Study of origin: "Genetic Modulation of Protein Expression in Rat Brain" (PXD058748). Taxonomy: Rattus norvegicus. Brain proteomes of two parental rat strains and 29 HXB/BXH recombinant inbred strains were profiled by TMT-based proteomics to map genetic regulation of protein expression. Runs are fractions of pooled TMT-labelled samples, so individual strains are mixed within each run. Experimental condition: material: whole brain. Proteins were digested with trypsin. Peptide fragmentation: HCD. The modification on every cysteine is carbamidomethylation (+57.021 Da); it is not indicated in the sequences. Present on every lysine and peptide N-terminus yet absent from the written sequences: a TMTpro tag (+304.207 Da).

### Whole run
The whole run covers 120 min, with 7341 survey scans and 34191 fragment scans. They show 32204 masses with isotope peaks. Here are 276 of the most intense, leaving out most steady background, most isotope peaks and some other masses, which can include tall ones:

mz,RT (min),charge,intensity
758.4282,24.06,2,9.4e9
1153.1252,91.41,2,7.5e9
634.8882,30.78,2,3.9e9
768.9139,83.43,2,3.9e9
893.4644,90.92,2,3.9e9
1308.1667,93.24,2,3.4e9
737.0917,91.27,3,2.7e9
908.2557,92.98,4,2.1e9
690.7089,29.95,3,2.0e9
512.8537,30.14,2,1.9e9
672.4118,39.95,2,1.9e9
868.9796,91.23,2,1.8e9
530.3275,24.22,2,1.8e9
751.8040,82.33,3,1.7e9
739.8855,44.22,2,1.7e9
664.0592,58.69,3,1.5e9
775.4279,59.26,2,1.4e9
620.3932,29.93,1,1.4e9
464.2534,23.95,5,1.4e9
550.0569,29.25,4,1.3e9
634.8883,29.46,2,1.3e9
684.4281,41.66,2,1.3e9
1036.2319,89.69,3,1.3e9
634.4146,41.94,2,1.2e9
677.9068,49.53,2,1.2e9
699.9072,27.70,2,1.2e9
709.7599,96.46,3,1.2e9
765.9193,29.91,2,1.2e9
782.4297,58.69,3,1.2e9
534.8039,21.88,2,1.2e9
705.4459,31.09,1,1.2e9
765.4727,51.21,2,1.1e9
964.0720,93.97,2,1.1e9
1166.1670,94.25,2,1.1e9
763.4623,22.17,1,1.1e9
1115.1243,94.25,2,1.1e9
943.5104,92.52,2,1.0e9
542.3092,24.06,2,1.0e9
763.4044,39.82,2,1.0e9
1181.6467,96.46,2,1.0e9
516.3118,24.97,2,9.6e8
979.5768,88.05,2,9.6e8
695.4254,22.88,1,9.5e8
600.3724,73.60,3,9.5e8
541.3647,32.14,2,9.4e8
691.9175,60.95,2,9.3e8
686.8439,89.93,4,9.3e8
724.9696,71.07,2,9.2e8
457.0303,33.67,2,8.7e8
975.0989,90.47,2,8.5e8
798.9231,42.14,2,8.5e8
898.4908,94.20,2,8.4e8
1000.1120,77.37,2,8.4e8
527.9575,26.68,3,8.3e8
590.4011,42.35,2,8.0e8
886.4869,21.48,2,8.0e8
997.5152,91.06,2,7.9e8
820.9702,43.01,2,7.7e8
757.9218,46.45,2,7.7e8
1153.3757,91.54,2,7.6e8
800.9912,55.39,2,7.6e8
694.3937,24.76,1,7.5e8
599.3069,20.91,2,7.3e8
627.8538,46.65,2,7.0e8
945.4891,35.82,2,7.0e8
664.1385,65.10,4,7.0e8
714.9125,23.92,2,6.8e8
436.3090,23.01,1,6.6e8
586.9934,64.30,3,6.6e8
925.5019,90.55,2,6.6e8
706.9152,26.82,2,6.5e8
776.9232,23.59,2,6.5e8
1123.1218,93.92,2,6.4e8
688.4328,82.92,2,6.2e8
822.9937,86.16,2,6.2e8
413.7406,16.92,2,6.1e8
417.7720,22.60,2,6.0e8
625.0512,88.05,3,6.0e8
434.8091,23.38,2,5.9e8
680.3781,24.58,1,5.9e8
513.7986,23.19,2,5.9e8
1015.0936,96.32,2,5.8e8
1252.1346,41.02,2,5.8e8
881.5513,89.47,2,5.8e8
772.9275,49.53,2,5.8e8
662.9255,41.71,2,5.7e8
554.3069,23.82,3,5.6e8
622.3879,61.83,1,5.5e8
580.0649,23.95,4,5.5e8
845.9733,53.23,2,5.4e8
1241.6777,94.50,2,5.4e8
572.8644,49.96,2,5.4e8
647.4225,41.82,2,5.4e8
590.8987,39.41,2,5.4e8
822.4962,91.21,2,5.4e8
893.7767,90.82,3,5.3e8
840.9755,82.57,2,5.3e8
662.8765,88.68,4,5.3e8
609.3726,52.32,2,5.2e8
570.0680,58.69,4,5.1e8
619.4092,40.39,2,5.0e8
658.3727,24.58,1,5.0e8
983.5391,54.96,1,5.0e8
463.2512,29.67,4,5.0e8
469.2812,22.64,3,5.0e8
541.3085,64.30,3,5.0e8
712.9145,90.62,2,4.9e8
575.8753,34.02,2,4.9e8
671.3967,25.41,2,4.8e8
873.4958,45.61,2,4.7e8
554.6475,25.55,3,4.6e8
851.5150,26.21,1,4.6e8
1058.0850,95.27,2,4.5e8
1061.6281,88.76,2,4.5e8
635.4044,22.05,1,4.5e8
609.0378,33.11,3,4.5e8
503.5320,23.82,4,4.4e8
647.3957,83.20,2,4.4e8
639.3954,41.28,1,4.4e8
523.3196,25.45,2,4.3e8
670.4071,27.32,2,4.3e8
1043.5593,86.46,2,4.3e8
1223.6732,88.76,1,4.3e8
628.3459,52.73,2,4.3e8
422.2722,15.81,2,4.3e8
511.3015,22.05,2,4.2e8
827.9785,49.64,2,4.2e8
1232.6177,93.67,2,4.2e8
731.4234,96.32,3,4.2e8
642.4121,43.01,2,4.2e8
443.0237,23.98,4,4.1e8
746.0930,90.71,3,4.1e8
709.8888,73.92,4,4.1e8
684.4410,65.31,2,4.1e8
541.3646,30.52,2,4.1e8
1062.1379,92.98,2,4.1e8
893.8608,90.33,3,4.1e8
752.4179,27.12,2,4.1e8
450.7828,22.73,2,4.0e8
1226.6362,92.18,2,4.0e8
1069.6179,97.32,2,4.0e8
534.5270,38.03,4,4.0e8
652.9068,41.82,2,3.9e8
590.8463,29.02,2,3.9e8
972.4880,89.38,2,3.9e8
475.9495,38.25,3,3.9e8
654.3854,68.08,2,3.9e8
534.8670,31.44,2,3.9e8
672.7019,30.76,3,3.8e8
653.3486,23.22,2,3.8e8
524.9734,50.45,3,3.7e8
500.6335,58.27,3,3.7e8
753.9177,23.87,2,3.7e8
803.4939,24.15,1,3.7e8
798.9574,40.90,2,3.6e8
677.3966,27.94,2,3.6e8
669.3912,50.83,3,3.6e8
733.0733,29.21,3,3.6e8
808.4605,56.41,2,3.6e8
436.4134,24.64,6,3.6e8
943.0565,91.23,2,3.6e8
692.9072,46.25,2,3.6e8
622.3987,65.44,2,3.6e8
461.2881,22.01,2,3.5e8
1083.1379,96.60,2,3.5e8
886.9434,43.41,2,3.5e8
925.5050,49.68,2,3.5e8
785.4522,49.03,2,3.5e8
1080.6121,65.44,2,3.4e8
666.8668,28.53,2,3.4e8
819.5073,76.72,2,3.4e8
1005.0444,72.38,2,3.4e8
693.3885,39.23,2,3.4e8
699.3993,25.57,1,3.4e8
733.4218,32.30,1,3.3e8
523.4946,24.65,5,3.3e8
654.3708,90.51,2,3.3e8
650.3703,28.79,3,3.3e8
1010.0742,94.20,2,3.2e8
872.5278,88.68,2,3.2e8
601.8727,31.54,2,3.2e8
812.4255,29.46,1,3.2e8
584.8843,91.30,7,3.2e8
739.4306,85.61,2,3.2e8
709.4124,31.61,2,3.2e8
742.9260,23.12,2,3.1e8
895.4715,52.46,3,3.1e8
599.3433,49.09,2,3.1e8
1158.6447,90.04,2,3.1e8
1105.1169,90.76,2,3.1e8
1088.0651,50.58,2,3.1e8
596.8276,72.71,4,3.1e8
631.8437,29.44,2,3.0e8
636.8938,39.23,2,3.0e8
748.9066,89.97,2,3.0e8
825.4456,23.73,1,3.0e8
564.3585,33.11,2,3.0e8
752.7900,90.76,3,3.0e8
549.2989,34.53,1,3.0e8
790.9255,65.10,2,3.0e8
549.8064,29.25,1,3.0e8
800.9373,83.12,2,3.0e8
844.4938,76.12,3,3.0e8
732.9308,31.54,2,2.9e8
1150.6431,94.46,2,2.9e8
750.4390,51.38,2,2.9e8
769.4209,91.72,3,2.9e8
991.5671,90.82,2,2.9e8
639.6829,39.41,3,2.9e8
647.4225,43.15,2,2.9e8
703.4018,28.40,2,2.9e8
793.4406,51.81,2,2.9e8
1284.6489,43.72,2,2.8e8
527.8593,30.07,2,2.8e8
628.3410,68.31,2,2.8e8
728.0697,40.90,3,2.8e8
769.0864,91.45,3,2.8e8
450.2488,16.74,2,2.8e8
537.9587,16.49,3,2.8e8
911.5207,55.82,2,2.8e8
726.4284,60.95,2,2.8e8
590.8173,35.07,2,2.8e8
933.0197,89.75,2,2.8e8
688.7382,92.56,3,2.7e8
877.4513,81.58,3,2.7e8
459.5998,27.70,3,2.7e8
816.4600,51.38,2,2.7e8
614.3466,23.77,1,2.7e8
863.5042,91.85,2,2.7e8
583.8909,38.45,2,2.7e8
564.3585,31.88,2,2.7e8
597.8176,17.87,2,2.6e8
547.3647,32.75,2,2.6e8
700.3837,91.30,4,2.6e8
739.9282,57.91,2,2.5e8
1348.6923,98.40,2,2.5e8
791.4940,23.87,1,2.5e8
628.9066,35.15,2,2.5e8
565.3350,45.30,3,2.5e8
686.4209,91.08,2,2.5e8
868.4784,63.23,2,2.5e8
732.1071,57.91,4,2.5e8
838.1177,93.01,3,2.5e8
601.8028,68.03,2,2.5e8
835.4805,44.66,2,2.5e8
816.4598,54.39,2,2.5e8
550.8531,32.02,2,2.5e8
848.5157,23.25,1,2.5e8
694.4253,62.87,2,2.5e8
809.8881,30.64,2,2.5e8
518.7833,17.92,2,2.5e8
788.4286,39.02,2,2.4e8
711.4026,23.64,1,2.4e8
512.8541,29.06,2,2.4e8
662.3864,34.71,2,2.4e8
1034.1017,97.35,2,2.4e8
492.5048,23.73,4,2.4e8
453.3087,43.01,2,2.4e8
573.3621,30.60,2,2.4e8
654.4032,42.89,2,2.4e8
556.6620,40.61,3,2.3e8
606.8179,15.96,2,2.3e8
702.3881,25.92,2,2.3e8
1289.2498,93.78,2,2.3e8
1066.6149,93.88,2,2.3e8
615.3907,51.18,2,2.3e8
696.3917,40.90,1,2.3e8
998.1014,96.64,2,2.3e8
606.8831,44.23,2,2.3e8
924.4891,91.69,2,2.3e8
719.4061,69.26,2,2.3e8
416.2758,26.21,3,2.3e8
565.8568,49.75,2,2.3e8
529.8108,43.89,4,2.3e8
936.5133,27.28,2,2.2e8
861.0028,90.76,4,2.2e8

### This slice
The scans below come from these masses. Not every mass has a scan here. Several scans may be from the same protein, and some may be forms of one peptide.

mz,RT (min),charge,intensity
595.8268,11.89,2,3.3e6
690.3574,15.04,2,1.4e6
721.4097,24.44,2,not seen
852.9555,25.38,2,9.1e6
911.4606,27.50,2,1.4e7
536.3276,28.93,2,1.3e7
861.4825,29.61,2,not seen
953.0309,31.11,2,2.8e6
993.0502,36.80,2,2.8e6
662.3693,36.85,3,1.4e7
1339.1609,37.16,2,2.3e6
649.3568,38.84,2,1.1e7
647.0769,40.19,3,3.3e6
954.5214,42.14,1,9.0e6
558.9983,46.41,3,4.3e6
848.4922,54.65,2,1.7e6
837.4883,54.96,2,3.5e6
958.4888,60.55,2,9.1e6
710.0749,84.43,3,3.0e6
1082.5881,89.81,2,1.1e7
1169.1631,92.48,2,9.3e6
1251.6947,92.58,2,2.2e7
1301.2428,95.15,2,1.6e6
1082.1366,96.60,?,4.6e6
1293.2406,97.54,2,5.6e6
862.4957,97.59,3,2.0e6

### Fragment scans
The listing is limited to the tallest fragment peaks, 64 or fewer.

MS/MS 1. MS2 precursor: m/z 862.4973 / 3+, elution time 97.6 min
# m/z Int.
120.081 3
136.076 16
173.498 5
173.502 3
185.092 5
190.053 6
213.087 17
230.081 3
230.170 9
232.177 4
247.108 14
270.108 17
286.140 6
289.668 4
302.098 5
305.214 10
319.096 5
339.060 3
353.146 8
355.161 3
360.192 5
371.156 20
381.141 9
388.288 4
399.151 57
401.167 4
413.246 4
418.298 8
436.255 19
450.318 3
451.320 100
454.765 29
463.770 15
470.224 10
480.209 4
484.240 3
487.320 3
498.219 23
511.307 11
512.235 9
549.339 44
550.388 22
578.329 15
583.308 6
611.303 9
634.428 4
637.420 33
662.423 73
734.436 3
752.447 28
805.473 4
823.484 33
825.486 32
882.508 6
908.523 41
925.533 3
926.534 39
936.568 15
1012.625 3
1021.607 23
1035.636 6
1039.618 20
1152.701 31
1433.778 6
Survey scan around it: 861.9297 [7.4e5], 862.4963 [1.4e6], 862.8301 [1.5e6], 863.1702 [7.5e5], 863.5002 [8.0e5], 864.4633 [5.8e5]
Peptide call: MLIYTILPDGEVIADSVK (prob. 99%)
Fragment matches: 136.08 [imm Y]; 185.09 [int. PD-CO]; 213.09 [int. PD]; 270.11 [int. PDG]; 286.14 [int. GEV]; 302.10 [int. DGE]; 305.21 [whole tag]; 399.15 [int. PDGE]; 401.17 [int. DGEV]; 436.26 [b1]; 451.32 [y1]; 498.22 [int. PDGEV]; 549.34 [b2]; 550.39 [y2]; 611.30 [int. PDGEVI]; 634.43 [a3]; 637.42 [y3]; 662.42 [b3]; 734.44 [y4-H2O]; 752.45 [y4]; 805.47 [y5-H2O]; 823.48 [y5]; 825.49 [b4]; 908.52 [b5-H2O]; 926.53 [b5]; 936.57 [y6]; 1021.61 [b6-H2O]; 1035.64 [y7]; 1039.62 [b6]; 1152.70 [b7]; 1433.78 [y11]

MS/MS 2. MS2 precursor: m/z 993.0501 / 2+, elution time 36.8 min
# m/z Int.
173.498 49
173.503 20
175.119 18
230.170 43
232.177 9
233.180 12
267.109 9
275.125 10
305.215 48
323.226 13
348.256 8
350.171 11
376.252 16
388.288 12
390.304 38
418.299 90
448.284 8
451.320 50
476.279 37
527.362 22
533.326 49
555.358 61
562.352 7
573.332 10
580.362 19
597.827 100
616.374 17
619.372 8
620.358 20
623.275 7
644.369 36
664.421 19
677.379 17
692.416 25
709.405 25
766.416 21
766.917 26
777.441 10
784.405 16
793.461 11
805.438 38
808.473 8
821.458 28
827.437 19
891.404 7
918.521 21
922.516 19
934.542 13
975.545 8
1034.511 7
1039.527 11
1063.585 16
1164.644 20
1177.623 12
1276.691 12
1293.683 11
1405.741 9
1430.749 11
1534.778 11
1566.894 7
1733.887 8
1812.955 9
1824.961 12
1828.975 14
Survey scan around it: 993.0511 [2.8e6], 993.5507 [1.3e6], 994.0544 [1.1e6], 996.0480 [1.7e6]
Peptide call: LHHELENVEEK (prob. 99%)
Fragment matches: 305.22 [whole tag]; 390.30 [a1]; 418.30 [b1]; 451.32 [y1]; 527.36 [a2]; 555.36 [b2]; 562.35 [y2-H2O]; 580.36 [y2]; 664.42 [a3]; 692.42 [b3]; 709.41 [y3]; 784.41 [y10 2+]; 793.46 [a4]; 808.47 [y4]; 821.46 [b4]; 922.52 [y5]; 934.54 [b5]; 1063.59 [b6]; 1164.64 [y7]; 1177.62 [b7]; 1276.69 [b8]; 1293.68 [y8]; 1405.74 [b9]; 1430.75 [y9]; 1534.78 [b10]

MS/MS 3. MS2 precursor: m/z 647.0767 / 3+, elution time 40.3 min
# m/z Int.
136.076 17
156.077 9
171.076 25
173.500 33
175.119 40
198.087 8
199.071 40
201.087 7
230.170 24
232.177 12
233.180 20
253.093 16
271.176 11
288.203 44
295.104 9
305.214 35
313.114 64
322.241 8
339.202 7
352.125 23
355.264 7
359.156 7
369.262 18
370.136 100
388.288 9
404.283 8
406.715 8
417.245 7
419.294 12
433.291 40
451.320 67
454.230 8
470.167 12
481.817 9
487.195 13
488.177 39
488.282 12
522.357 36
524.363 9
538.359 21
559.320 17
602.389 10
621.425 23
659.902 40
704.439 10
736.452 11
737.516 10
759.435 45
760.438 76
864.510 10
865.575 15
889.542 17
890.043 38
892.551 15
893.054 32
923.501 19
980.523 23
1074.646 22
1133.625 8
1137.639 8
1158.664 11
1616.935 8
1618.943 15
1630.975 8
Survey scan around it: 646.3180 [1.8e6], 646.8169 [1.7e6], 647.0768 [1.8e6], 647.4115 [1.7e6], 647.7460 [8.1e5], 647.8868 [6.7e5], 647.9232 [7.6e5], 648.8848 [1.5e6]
Peptide call: KQPLQDVAK (prob. 99%)
Fragment matches: 305.21 [whole tag]; 339.20 [int. QPL]; 369.26 [b1 2+]; 433.29 [b2 2+]; 451.32 [y1]; 454.23 [int. PLQD]; 481.82 [b3 2+]; 522.36 [y2]; 538.36 [b4 2+]; 602.39 [b5 2+]; 621.43 [y3]; 659.90 [b6 2+]; 736.45 [y4]; 737.52 [b1]; 864.51 [y5]; 865.58 [b2]; 1074.65 [y7]

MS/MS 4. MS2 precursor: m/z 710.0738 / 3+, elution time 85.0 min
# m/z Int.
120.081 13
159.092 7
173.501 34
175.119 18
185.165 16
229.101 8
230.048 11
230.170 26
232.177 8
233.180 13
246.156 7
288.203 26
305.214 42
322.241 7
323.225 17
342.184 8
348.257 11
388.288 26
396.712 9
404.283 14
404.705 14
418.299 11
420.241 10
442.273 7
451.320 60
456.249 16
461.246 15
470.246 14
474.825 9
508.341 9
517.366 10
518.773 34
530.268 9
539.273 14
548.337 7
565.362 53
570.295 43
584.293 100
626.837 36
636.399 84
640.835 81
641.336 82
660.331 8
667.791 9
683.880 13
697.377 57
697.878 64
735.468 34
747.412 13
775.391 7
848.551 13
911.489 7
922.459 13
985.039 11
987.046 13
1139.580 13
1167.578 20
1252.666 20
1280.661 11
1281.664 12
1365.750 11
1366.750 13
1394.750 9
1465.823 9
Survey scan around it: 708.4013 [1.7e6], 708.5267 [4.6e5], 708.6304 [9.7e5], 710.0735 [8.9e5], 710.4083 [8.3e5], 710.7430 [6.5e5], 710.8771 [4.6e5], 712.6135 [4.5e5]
Peptide call: DRESFPMILVANK (prob. 99%)
Fragment matches: 120.08 [imm F]; 229.10 [int. PM]; 305.21 [whole tag]; 342.18 [int. PMI]; 396.71 [b4 2+]; 420.24 [b1]; 451.32 [y1]; 461.25 [b5-H2O 2+]; 470.25 [b5 2+]; 518.77 [b6 2+]; 565.36 [y2]; 584.29 [b7 2+]; 636.40 [y3]; 640.84 [b8 2+]; 641.34 [b8 2+ isotope]; 697.38 [b9 2+]; 697.88 [b9 2+ isotope]; 735.47 [y4]; 775.39 [b4-NH3]; 848.55 [y5]; 922.46 [b5-NH3]; 1139.58 [a7]; 1167.58 [b7]; 1252.67 [a8]; 1280.66 [b8]; 1281.66 [b8 isotope]

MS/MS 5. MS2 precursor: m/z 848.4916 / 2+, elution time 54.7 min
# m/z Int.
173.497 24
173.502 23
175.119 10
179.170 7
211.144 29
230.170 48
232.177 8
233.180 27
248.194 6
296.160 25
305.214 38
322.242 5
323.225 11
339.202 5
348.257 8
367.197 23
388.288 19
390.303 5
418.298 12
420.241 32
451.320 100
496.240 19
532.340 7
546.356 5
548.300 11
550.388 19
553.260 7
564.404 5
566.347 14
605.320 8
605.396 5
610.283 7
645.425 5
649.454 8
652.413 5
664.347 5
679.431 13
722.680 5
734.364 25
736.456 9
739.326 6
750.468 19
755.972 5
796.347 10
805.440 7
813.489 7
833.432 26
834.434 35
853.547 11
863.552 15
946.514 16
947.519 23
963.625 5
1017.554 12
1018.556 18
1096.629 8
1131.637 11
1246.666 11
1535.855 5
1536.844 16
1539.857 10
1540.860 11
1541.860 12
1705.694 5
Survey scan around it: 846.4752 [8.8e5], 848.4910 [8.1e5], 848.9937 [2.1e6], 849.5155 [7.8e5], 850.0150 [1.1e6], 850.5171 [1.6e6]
Peptide call: DQGEVIALDK (prob. 99%)
Fragment matches: 305.21 [whole tag]; 420.24 [b1]; 451.32 [y1]; 548.30 [b2]; 566.35 [y2]; 605.32 [b3]; 679.43 [y3]; 734.36 [b4]; 750.47 [y4]; 805.44 [a5]; 833.43 [b5]; 863.55 [y5]; 946.51 [b6]; 1017.55 [b7]

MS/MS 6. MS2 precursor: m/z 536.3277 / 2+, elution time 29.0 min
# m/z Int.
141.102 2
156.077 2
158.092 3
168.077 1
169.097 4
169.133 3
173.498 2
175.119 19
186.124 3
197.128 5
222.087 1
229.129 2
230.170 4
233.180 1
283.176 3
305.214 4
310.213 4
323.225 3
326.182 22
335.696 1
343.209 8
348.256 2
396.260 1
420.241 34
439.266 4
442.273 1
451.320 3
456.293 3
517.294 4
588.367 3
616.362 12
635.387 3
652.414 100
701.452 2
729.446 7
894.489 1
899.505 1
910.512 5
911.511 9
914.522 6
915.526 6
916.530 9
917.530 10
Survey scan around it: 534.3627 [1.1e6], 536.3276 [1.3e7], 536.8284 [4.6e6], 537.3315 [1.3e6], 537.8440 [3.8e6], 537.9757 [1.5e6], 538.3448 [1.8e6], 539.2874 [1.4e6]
Peptide call: DPVLPAR (prob. 99%)
Fragment matches: 141.10 [int. PA-CO]; 158.09 [y1-NH3]; 169.10 [int. PA]; 169.13 [int. PV-CO]; 175.12 [y1]; 197.13 [int. PV]; 229.13 [y2-NH3]; 305.21 [whole tag]; 310.21 [int. PVL]; 326.18 [y3-NH3]; 343.21 [y3]; 420.24 [b1]; 439.27 [y4-NH3]; 456.29 [y4]; 517.29 [b2]; 588.37 [a3]; 616.36 [b3]; 635.39 [y6-NH3]; 652.41 [y6]; 701.45 [a4]; 729.45 [b4]

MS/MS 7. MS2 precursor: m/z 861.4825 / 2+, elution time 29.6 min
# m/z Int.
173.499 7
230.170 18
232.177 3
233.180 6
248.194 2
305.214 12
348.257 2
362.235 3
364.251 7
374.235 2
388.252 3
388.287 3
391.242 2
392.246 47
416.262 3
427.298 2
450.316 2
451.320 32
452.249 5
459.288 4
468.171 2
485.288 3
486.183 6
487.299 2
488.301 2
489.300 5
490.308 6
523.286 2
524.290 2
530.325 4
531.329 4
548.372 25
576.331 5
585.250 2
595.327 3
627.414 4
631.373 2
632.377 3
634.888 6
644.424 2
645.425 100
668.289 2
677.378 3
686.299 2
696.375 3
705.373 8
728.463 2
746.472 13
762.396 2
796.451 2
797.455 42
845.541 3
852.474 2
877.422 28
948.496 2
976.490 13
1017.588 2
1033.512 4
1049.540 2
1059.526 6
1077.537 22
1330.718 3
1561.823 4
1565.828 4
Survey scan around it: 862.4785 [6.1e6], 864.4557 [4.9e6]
Peptide call: SPSEGDVTPPK (prob. 99%)
Fragment matches: 305.21 [whole tag]; 364.25 [a1]; 392.25 [b1]; 451.32 [y1]; 486.18 [int. PSEGD]; 489.30 [b2]; 548.37 [y2]; 576.33 [b3]; 585.25 [int. PSEGDV]; 627.41 [y3-H2O]; 645.43 [y3]; 677.38 [a4]; 705.37 [b4]; 728.46 [y4-H2O]; 746.47 [y4]; 762.40 [b5]; 845.54 [y5]; 852.47 [precursor-H2O 2+]; 877.42 [b6]; 948.50 [a7]; 976.49 [b7]; 1017.59 [y7]; 1049.54 [a8]; 1059.53 [b8-H2O]; 1077.54 [b8]; 1330.72 [y10]

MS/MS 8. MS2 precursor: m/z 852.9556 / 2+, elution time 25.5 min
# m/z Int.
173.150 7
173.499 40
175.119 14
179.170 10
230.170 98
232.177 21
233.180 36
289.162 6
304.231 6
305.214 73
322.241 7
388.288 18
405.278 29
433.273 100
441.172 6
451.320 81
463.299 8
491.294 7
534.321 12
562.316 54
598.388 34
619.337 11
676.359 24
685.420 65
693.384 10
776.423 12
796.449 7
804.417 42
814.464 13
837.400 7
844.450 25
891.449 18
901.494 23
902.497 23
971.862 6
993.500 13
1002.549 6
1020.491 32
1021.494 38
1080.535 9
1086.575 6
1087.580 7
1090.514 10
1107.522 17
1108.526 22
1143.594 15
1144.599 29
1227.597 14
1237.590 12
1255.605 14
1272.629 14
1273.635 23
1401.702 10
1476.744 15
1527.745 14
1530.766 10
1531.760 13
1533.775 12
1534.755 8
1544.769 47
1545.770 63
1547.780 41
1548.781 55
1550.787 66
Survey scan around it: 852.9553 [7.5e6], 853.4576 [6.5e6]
Peptide call: QEGGQSESFK (prob. 99%)
Fragment matches: 305.21 [whole tag]; 405.28 [a1]; 433.27 [b1]; 451.32 [y1]; 534.32 [a2]; 562.32 [b2]; 598.39 [y2]; 619.34 [b3]; 676.36 [b4]; 685.42 [y3]; 776.42 [a5]; 796.45 [y4-H2O]; 804.42 [b5]; 814.46 [y4]; 844.45 [precursor-NH3 2+]; 891.45 [b6]; 901.49 [y5]; 902.50 [y5 isotope]; 1020.49 [b7]; 1021.49 [b7 isotope]; 1086.58 [y7]; 1087.58 [y7 isotope]; 1107.52 [b8]; 1108.53 [b8 isotope]; 1143.59 [y8]; 1255.61 [y9-NH3]; 1272.63 [y9]

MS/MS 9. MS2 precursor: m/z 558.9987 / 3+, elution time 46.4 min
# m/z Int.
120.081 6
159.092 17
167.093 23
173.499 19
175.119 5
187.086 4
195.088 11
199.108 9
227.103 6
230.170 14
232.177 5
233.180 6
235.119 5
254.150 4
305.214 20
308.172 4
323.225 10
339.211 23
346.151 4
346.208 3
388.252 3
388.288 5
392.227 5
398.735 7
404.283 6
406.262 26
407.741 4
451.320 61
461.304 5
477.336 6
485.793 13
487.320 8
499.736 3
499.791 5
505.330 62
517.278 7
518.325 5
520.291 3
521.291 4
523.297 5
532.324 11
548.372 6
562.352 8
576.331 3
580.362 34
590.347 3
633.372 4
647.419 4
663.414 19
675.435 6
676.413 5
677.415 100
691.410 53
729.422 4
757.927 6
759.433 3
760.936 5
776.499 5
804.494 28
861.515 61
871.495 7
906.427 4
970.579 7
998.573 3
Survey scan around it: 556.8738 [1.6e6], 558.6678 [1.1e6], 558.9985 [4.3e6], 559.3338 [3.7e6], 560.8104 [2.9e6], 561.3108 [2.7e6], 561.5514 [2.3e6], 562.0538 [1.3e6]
Peptide call: TVWLGHPEK (prob. 99%)
Fragment matches: 159.09 [imm W]; 167.09 [int. GH-CO]; 195.09 [int. GH]; 199.11 [int. PE-CO]; 227.10 [int. PE]; 235.12 [int. HP]; 305.21 [whole tag]; 308.17 [int. LGH]; 339.21 [y3 2+]; 398.74 [y4-H2O 2+]; 406.26 [b1]; 407.74 [y4 2+]; 451.32 [y1]; 477.34 [a2]; 487.32 [b2-H2O]; 499.79 [b6 2+]; 505.33 [b2]; 562.35 [y2-H2O]; 580.36 [y2]; 663.41 [a3]; 677.42 [y3]; 691.41 [b3]; 776.50 [a4]; 804.49 [b4]; 861.52 [b5]; 871.50 [y5]; 970.58 [a6]; 998.57 [b6]

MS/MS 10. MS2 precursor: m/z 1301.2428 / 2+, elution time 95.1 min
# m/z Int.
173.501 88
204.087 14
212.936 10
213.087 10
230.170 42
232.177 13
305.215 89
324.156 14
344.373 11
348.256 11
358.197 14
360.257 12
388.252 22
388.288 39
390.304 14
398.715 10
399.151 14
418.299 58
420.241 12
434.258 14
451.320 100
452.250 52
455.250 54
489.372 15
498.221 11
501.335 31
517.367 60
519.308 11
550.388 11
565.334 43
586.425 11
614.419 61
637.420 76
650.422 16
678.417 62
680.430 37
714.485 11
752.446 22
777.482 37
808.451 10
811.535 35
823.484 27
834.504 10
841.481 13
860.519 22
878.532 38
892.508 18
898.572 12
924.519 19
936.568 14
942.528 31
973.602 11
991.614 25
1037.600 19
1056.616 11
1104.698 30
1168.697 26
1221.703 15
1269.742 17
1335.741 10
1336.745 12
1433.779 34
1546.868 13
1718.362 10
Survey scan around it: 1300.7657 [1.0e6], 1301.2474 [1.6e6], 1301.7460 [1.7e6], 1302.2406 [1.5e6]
Relative to scan 1, the neutral mass is about 16.00 Da heavier. The peaks in common include scan 1's y1, y2, y3, y4, y5, y6 and y11. Shifted by that mass: scan 1's b1 to 452.25, b2 to 565.33, b3 to 678.42, b4 to 841.48, b5 to 942.53.
Peptide call: M[+15.9949]LIYTILPDGEVIADSVK (prob. 99%)
Fragment matches: 305.22 [whole tag]; 399.15 [int. PDGE]; 451.32 [y1]; 452.25 [b1]; 498.22 [int. PDGEV]; 501.34 [b2-CH4SO]; 550.39 [y2]; 565.33 [b2]; 614.42 [b3-CH4SO]; 637.42 [y3]; 650.42 [a3]; 678.42 [b3]; 752.45 [y4]; 777.48 [b4-CH4SO]; 823.48 [y5]; 841.48 [b4]; 878.53 [b5-CH4SO]; 924.52 [b5-H2O]; 936.57 [y6]; 942.53 [b5]; 991.61 [b6-CH4SO]; 1037.60 [b6-H2O]; 1104.70 [b7-CH4SO]; 1168.70 [b7]; 1221.70 [y9]; 1433.78 [y11]; 1546.87 [y12]

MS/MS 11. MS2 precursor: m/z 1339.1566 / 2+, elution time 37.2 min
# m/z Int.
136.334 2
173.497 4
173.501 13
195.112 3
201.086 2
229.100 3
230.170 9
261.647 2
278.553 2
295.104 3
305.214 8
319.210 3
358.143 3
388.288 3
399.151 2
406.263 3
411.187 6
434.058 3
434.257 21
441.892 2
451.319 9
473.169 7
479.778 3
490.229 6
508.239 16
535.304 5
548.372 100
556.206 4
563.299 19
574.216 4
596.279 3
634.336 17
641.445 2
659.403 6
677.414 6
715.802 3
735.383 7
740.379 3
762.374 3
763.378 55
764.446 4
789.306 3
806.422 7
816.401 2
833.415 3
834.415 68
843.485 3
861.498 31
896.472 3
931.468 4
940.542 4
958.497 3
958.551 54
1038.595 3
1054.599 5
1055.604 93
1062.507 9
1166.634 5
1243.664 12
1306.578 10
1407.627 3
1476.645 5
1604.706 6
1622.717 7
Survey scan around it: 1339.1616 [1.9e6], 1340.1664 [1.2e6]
Peptide call: EEAEAPMEDTSQPPPSEPK (prob. 99%)
Fragment matches: 195.11 [int. PP]; 201.09 [int. EA]; 229.10 [int. PM]; 305.21 [whole tag]; 358.14 [int. PME]; 406.26 [a1]; 411.19 [int. PPSE]; 434.26 [b1]; 451.32 [y1]; 473.17 [int. PMED]; 508.24 [int. PPPSE]; 535.30 [a2]; 548.37 [y2]; 563.30 [b2]; 574.22 [int. PMEDT]; 634.34 [b3]; 659.40 [y3-H2O]; 677.41 [y3]; 735.38 [a4]; 763.38 [b4]; 764.45 [y4]; 806.42 [a5]; 816.40 [b5-H2O]; 834.42 [b5]; 843.49 [y5-H2O]; 861.50 [y5]; 931.47 [b6]; 940.54 [y6-H2O]; 958.55 [y6]; 1055.60 [y7]; 1062.51 [b7]; 1166.63 [y8-NH3]; 1306.58 [b9]; 1407.63 [b10]; 1476.65 [b11-H2O]; 1604.71 [b12-H2O]; 1622.72 [b12]

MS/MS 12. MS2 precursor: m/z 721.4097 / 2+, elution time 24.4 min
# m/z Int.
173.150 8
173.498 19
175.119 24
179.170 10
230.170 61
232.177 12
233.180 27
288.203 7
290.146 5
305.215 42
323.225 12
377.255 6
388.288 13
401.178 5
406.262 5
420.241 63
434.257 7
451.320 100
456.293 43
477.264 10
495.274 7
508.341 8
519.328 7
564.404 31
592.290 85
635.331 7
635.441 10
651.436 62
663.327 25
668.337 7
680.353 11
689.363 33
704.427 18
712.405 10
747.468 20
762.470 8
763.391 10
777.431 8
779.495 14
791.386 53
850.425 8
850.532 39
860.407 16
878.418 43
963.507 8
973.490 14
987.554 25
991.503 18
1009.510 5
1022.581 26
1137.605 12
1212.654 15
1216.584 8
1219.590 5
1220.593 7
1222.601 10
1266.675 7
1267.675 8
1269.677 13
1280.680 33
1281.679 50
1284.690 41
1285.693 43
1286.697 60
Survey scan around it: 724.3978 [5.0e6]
Peptide call: DGDAQSLK (prob. 99%)
Fragment matches: 305.22 [whole tag]; 420.24 [b1]; 451.32 [y1]; 477.26 [b2]; 564.40 [y2]; 592.29 [b3]; 635.33 [a4]; 651.44 [y3]; 663.33 [b4]; 712.41 [precursor-H2O 2+]; 762.47 [y4-NH3]; 763.39 [a5]; 779.50 [y4]; 791.39 [b5]; 850.43 [a6]; 850.53 [y5]; 860.41 [b6-H2O]; 878.42 [b6]; 963.51 [a7]; 973.49 [b7-H2O]; 991.50 [b7]; 1022.58 [y7]

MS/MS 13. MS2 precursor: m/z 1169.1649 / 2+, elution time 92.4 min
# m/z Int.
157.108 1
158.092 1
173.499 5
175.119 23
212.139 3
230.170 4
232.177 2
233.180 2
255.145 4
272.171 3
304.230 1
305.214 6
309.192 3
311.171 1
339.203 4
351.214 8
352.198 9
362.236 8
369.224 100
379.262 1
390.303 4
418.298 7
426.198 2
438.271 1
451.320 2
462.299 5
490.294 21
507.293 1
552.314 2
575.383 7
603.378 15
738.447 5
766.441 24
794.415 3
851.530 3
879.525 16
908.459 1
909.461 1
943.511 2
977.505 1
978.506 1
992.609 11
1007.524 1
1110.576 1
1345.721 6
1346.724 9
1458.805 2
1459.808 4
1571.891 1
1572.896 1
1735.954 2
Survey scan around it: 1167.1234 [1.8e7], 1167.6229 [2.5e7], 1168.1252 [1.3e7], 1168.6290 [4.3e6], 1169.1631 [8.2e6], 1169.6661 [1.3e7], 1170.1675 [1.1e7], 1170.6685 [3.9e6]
Peptide call: GQIYILPIQVNPVNDPPR (prob. 99%)
Fragment matches: 157.11 [y1-H2O]; 158.09 [y1-NH3]; 175.12 [y1]; 255.15 [y2-NH3]; 272.17 [y2]; 305.21 [whole tag]; 311.17 [int. VNP]; 339.20 [int. PIQ]; 351.21 [y3-H2O]; 352.20 [y3-NH3]; 362.24 [b1]; 369.22 [y3]; 426.20 [int. PVND]; 438.27 [int. PIQV]; 462.30 [a2]; 490.29 [b2]; 552.31 [int. PIQVN]; 575.38 [a3]; 603.38 [b3]; 738.45 [a4]; 766.44 [b4]; 794.42 [y7]; 851.53 [a5]; 879.53 [b5]; 908.46 [y8]; 909.46 [y8 isotope]; 992.61 [b6]; 1007.52 [y9]; 1345.72 [y12]; 1346.72 [y12 isotope]; 1458.81 [y13]; 1459.81 [y13 isotope]; 1571.89 [y14]; 1572.90 [y14 isotope]

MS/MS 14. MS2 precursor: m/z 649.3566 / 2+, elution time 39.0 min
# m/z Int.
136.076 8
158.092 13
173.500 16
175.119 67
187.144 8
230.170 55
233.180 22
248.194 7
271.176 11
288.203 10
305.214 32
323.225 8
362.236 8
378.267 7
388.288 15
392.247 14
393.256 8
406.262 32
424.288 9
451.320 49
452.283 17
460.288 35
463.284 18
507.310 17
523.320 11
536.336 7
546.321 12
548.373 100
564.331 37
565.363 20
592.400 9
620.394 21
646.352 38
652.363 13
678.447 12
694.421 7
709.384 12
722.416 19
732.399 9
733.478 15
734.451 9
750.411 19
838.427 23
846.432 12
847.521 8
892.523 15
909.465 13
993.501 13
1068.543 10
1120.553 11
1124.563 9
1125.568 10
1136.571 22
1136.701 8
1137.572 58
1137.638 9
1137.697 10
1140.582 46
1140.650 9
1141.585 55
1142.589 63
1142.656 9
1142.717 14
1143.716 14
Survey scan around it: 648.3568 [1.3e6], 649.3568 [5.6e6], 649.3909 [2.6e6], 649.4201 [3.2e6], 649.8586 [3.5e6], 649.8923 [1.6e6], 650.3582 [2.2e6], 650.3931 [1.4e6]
Peptide call: FAEGEATLR (prob. 99%)
Fragment matches: 158.09 [y1-NH3]; 175.12 [y1]; 271.18 [y2-NH3]; 288.20 [y2]; 305.21 [whole tag]; 424.29 [a1]; 452.28 [b1]; 460.29 [y4]; 523.32 [b2]; 646.35 [y6]; 652.36 [b3]; 709.38 [b4]; 838.43 [b5]; 846.43 [y8]; 909.47 [b6]

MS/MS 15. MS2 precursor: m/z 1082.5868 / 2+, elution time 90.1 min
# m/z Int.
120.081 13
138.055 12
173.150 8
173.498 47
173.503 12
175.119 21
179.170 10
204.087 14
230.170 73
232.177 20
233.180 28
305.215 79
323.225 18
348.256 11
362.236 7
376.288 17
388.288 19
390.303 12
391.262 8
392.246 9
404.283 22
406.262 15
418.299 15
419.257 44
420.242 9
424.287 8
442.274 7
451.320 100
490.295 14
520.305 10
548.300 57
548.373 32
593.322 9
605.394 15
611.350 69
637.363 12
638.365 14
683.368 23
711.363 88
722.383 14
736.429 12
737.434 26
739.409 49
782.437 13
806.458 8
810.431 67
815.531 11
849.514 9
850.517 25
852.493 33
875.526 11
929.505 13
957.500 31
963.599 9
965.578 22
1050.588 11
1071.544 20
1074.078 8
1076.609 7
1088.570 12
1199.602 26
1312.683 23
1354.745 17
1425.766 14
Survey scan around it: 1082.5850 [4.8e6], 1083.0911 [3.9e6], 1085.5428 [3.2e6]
Peptide call: NEYVFNQLLQCK (prob. 99%)
Fragment matches: 120.08 [imm F]; 305.22 [whole tag]; 391.26 [a1]; 419.26 [b1]; 451.32 [y1]; 520.31 [a2]; 548.30 [b2]; 611.35 [y2]; 683.37 [a3]; 711.36 [b3]; 722.38 [y3-NH3]; 739.41 [y3]; 782.44 [a4]; 810.43 [b4]; 852.49 [y4]; 929.51 [a5]; 957.50 [b5]; 965.58 [y5]; 1071.54 [b6]; 1074.08 [precursor-NH3 2+]; 1076.61 [y6-NH3]; 1199.60 [b7]; 1312.68 [b8]; 1354.75 [y8]; 1425.77 [b9]

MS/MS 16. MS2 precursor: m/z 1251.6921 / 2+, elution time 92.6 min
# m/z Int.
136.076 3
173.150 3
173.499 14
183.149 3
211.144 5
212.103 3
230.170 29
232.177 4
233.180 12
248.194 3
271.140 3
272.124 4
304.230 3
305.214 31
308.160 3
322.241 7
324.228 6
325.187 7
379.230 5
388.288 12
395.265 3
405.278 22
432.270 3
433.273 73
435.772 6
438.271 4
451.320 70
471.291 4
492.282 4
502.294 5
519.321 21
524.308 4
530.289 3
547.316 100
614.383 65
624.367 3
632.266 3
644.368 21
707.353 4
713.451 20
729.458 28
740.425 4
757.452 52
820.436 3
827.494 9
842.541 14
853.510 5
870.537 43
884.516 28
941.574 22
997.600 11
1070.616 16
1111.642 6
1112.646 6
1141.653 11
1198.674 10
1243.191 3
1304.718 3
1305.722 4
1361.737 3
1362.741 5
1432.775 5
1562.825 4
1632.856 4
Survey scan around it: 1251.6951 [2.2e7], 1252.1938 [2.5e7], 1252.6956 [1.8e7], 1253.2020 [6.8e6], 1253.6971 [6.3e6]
Peptide call: QNPLLAEAYSNLGNVYK (prob. 99%)
Fragment matches: 136.08 [imm Y]; 183.15 [int. PL-CO]; 211.14 [int. PL]; 212.10 [int. NP]; 271.14 [int. GNV]; 272.12 [int. AEA]; 305.21 [whole tag]; 324.23 [int. PLL]; 325.19 [int. NPL]; 395.27 [int. PLLA]; 405.28 [a1]; 433.27 [b1]; 438.27 [int. NPLL]; 451.32 [y1]; 519.32 [a2]; 524.31 [int. PLLAE]; 530.29 [b2-NH3]; 547.32 [b2]; 614.38 [y2]; 644.37 [b3]; 713.45 [y3]; 729.46 [a4]; 740.43 [b4-NH3]; 757.45 [b4]; 827.49 [y4]; 842.54 [a5]; 853.51 [b5-NH3]; 870.54 [b5]; 884.52 [y5]; 941.57 [b6]; 997.60 [y6]; 1070.62 [b7]; 1111.64 [y7]; 1112.65 [y7 isotope]; 1141.65 [b8]; 1198.67 [y8]; 1243.19 [precursor-NH3 2+]; 1304.72 [b9]; 1305.72 [b9 isotope]; 1361.74 [y9]; 1362.74 [y9 isotope]; 1432.78 [y10]; 1632.86 [y12]

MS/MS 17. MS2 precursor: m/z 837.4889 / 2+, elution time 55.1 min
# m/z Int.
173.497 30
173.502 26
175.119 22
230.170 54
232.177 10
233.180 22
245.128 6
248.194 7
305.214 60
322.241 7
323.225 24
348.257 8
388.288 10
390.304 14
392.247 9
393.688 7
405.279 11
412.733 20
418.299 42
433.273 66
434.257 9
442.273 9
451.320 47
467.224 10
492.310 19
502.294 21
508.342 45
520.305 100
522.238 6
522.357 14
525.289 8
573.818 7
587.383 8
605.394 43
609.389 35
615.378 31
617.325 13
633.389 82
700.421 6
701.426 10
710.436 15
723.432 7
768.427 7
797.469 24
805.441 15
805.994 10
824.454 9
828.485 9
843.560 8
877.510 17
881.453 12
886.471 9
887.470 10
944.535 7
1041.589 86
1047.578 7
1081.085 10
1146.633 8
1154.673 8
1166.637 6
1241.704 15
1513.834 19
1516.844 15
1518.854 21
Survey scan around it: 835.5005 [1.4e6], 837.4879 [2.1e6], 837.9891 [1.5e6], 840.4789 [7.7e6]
Peptide call: QSLPFSTTGK (prob. 99%)
Fragment matches: 245.13 [int. PF]; 305.21 [whole tag]; 405.28 [a1]; 433.27 [b1]; 451.32 [y1]; 492.31 [a2]; 502.29 [b2-H2O]; 508.34 [y2]; 520.31 [b2]; 605.39 [a3]; 609.39 [y3]; 615.38 [b3-H2O]; 633.39 [b3]; 710.44 [y4]; 797.47 [y5]; 828.49 [precursor-H2O 2+]; 877.51 [b5]; 944.54 [y6]; 1041.59 [y7]; 1047.58 [b7-H2O]; 1154.67 [y8]; 1166.64 [b8]; 1241.70 [y9]

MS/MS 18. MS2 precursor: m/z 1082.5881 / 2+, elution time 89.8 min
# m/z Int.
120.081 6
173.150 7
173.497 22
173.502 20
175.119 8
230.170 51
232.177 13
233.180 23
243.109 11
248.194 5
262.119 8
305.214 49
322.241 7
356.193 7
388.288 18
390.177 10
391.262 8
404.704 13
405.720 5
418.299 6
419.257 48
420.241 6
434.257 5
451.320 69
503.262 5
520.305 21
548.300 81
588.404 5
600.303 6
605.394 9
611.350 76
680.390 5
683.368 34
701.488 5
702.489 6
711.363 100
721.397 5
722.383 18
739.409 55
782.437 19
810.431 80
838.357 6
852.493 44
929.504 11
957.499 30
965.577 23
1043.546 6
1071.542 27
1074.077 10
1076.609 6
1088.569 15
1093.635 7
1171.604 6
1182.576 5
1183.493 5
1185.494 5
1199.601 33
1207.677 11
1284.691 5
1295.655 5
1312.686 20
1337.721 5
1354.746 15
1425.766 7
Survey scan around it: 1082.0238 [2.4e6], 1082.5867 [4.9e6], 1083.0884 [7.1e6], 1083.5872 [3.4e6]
The same precursor as scan 15 and at about the same time. Recurring here: scan 15's b8, b9, y1, y2, y3, y4, y5 and y8.
Peptide call: NEYVFNQLLQCK (prob. 99%)
Fragment matches: 120.08 [imm F]; 243.11 [int. NQ]; 262.12 [int. FN]; 305.21 [whole tag]; 356.19 [int. NQL]; 390.18 [int. FNQ]; 391.26 [a1]; 419.26 [b1]; 451.32 [y1]; 503.26 [int. FNQL]; 520.31 [a2]; 548.30 [b2]; 611.35 [y2]; 683.37 [a3]; 711.36 [b3]; 721.40 [y3-H2O]; 722.38 [y3-NH3]; 739.41 [y3]; 782.44 [a4]; 810.43 [b4]; 852.49 [y4]; 929.50 [a5]; 957.50 [b5]; 965.58 [y5]; 1043.55 [a6]; 1071.54 [b6]; 1074.08 [precursor-NH3 2+]; 1076.61 [y6-NH3]; 1093.64 [y6]; 1171.60 [a7]; 1182.58 [b7-NH3]; 1199.60 [b7]; 1207.68 [y7]; 1284.69 [a8]; 1295.66 [b8-NH3]; 1312.69 [b8]; 1337.72 [y8-NH3]; 1354.75 [y8]; 1425.77 [b9]

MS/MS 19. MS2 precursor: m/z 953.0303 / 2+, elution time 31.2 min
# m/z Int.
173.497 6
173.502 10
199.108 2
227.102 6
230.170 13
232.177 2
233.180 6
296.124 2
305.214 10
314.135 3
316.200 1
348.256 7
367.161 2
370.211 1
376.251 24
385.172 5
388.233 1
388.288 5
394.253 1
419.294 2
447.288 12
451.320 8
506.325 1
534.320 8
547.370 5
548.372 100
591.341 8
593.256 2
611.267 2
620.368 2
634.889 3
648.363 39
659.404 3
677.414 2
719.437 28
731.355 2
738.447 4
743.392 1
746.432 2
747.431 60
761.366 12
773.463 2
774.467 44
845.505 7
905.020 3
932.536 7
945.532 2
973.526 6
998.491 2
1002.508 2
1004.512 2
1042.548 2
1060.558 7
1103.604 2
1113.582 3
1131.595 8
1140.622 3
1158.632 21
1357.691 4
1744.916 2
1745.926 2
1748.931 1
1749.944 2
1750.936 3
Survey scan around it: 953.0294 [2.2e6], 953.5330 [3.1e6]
Peptide call: AASGGVPESAPEPK (prob. 99%)
Fragment matches: 199.11 [int. PE-CO]; 227.10 [int. PE]; 296.12 [int. PES-H2O]; 305.21 [whole tag]; 314.14 [int. PES]; 348.26 [a1]; 376.25 [b1]; 385.17 [int. PESA]; 419.29 [a2]; 447.29 [b2]; 451.32 [y1]; 506.33 [a3]; 534.32 [b3]; 548.37 [y2]; 591.34 [b4]; 611.27 [int. PESAPE]; 620.37 [a5]; 648.36 [b5]; 659.40 [y3-H2O]; 677.41 [y3]; 719.44 [a6]; 747.43 [b6]; 774.47 [y4]; 845.51 [y5]; 932.54 [y6]; 945.53 [a8]; 973.53 [b8]; 1042.55 [b9-H2O]; 1060.56 [b9]; 1103.60 [a10]; 1113.58 [b10-H2O]; 1131.60 [b10]; 1140.62 [y8-H2O]; 1158.63 [y8]; 1357.69 [b12]

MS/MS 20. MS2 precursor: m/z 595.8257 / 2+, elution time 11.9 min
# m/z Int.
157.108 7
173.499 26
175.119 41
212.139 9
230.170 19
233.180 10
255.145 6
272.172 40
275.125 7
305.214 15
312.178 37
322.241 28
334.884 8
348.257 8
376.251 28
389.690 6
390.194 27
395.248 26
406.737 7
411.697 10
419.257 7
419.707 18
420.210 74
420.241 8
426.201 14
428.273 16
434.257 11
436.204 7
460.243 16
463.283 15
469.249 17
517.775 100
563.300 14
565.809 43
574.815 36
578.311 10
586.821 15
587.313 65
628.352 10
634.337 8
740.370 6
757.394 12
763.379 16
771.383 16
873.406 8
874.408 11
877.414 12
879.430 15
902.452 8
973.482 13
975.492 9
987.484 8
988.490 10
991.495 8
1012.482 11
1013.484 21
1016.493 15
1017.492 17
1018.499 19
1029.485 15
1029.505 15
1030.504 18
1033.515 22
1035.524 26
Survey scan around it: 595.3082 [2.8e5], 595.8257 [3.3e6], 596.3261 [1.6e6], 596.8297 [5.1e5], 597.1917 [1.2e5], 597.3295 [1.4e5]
Peptide call: EEAERPR (prob. 98%)
Fragment matches: 157.11 [y1-H2O]; 175.12 [y1]; 255.15 [y2-NH3]; 272.17 [y2]; 305.21 [whole tag]; 428.27 [y3]; 434.26 [b1]; 460.24 [b5 2+]; 563.30 [b2]; 586.82 [precursor-H2O 2+]; 587.31 [precursor-NH3 2+]; 628.35 [y5]; 634.34 [b3]; 740.37 [y6-NH3]; 757.39 [y6]; 763.38 [b4]; 902.45 [b5-NH3]

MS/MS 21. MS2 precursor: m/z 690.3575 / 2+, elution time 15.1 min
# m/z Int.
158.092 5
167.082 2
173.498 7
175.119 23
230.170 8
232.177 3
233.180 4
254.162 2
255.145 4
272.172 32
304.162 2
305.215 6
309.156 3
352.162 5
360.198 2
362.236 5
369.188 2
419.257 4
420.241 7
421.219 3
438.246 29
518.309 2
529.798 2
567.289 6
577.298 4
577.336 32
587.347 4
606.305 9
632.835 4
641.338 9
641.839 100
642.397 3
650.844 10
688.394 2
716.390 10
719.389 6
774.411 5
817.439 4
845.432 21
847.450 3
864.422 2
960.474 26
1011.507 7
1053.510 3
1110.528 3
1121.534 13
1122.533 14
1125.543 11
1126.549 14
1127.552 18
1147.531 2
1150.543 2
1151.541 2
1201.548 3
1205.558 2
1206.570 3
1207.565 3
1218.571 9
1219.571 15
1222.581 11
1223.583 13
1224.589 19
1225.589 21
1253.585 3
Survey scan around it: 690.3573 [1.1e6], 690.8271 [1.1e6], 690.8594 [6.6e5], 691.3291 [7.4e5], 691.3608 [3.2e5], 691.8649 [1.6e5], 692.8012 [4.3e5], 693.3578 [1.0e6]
Peptide call: DGEIQTQER (prob. 80%)
Fragment matches: 158.09 [y1-NH3]; 175.12 [y1]; 304.16 [y2]; 305.22 [whole tag]; 420.24 [b1]; 606.31 [b3]; 719.39 [b4]; 774.41 [y6]; 847.45 [b5]; 960.47 [y8]

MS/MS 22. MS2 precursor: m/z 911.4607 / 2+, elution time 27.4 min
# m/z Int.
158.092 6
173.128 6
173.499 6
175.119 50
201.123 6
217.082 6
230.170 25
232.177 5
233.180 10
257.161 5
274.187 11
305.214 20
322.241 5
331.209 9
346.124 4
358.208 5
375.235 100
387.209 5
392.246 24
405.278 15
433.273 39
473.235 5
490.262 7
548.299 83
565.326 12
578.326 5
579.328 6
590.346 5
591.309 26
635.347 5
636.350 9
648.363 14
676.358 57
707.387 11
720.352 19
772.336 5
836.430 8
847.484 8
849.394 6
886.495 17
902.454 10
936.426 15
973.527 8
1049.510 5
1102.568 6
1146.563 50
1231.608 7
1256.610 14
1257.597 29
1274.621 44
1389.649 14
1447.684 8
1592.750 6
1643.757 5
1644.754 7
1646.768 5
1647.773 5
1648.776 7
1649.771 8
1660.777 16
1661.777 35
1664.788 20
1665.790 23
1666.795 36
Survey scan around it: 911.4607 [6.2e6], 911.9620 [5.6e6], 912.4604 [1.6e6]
Peptide call: QDQPLSEETDTVR (prob. 99%)
Fragment matches: 158.09 [y1-NH3]; 173.13 [int. LS-CO]; 175.12 [y1]; 201.12 [int. LS]; 217.08 [int. SE]; 257.16 [y2-NH3]; 274.19 [y2]; 305.21 [whole tag]; 346.12 [int. SEE]; 358.21 [y3-NH3]; 375.24 [y3]; 405.28 [a1]; 433.27 [b1]; 473.24 [y4-NH3]; 490.26 [y4]; 548.30 [b2]; 591.31 [y5]; 648.36 [a3]; 676.36 [b3]; 720.35 [y6]; 849.39 [y7]; 886.50 [b5]; 902.45 [precursor-H2O 2+]; 936.43 [y8]; 973.53 [b6]; 1049.51 [y9]; 1102.57 [b7]; 1146.56 [y10]; 1231.61 [b8]; 1256.61 [y11-H2O]; 1257.60 [y11-NH3]; 1274.62 [y11]; 1389.65 [y12]; 1447.68 [b10]

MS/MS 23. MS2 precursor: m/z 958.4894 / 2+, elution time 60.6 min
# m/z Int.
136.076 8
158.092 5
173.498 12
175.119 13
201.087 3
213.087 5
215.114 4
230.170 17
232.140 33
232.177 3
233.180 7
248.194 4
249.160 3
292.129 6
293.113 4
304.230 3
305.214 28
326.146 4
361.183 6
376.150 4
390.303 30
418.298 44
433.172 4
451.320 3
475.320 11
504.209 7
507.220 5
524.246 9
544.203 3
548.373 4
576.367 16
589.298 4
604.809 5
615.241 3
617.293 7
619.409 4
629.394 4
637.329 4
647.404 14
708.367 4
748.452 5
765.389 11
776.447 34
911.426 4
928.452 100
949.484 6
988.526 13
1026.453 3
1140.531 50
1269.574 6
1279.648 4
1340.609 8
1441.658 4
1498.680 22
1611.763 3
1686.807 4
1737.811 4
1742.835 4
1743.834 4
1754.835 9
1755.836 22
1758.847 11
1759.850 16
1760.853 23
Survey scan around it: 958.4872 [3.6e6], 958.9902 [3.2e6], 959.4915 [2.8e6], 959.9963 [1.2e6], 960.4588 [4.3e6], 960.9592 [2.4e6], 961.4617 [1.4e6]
Peptide call: IGTAEPDYGALYEGR (prob. 99%)
Fragment matches: 136.08 [imm Y]; 158.09 [y1-NH3]; 175.12 [y1]; 201.09 [int. AE]; 213.09 [int. PD]; 215.11 [y2-NH3]; 232.14 [y2]; 292.13 [int. YGA]; 293.11 [int. YE]; 305.21 [whole tag]; 361.18 [y3]; 376.15 [int. PDY]; 390.30 [a1]; 418.30 [b1]; 433.17 [int. PDYG]; 475.32 [b2]; 504.21 [int. PDYGA]; 507.22 [y4-NH3]; 524.25 [y4]; 548.37 [a3]; 576.37 [b3]; 617.29 [int. PDYGAL]; 619.41 [a4]; 629.39 [b4-H2O]; 637.33 [y5]; 647.40 [b4]; 708.37 [y6]; 748.45 [a5]; 765.39 [y7]; 776.45 [b5]; 911.43 [y8-NH3]; 928.45 [y8]; 949.48 [precursor-H2O 2+]; 988.53 [b7]; 1026.45 [y9-NH3]; 1140.53 [y10]; 1269.57 [y11]; 1279.65 [b10]; 1340.61 [y12]; 1441.66 [y13]; 1498.68 [y14]

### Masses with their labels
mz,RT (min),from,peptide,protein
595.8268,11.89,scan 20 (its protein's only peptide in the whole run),EEAERPR,Dock3 (rests on one peptide)
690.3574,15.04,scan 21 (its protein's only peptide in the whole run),DGEIQTQER (uncertain),"Ccdc149, if the peptide is right (rests on one peptide)"
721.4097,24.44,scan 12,DGDAQSLK,Usp15
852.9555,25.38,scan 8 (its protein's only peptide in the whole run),QEGGQSESFK,Ddx46 (rests on one peptide)
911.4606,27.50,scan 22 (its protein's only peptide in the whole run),QDQPLSEETDTVR,Tspyl4 (rests on one peptide)
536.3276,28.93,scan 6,DPVLPAR,Pds5b
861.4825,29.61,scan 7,SPSEGDVTPPK,Cracdl
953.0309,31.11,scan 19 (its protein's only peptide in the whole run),AASGGVPESAPEPK,Hcn3 (rests on one peptide)
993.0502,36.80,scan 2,LHHELENVEEK,Mtcl3
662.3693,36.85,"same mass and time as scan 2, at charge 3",LHHELENVEEK,Mtcl3
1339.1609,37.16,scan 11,EEAEAPMEDTSQPPPSEPK,Hyou1
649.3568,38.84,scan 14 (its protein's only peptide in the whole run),FAEGEATLR,Qars1 (rests on one peptide)
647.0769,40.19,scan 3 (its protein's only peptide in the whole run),KQPLQDVAK,Rgs6 (rests on one peptide)
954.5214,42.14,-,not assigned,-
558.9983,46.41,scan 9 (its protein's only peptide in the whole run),TVWLGHPEK,Atp9a (rests on one peptide)
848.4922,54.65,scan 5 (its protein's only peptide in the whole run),DQGEVIALDK,Nsun6 (rests on one peptide)
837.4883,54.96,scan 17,QSLPFSTTGK,Elp1
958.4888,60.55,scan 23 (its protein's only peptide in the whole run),IGTAEPDYGALYEGR,Plcg1 (rests on one peptide)
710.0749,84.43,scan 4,DRESFPMILVANK,Mras
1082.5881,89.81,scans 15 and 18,NEYVFNQLLQCK,Ankfy1
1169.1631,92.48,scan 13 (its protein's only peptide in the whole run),GQIYILPIQVNPVNDPPR,Cspg4 (rests on one peptide)
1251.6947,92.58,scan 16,QNPLLAEAYSNLGNVYK,Ogt
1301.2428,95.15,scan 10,M[+15.9949]LIYTILPDGEVIADSVK,A1i3 (or a close relative)
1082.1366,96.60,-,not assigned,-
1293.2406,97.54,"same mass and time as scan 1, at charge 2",MLIYTILPDGEVIADSVK,A1i3 (or a close relative)
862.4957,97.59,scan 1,MLIYTILPDGEVIADSVK,A1i3 (or a close relative)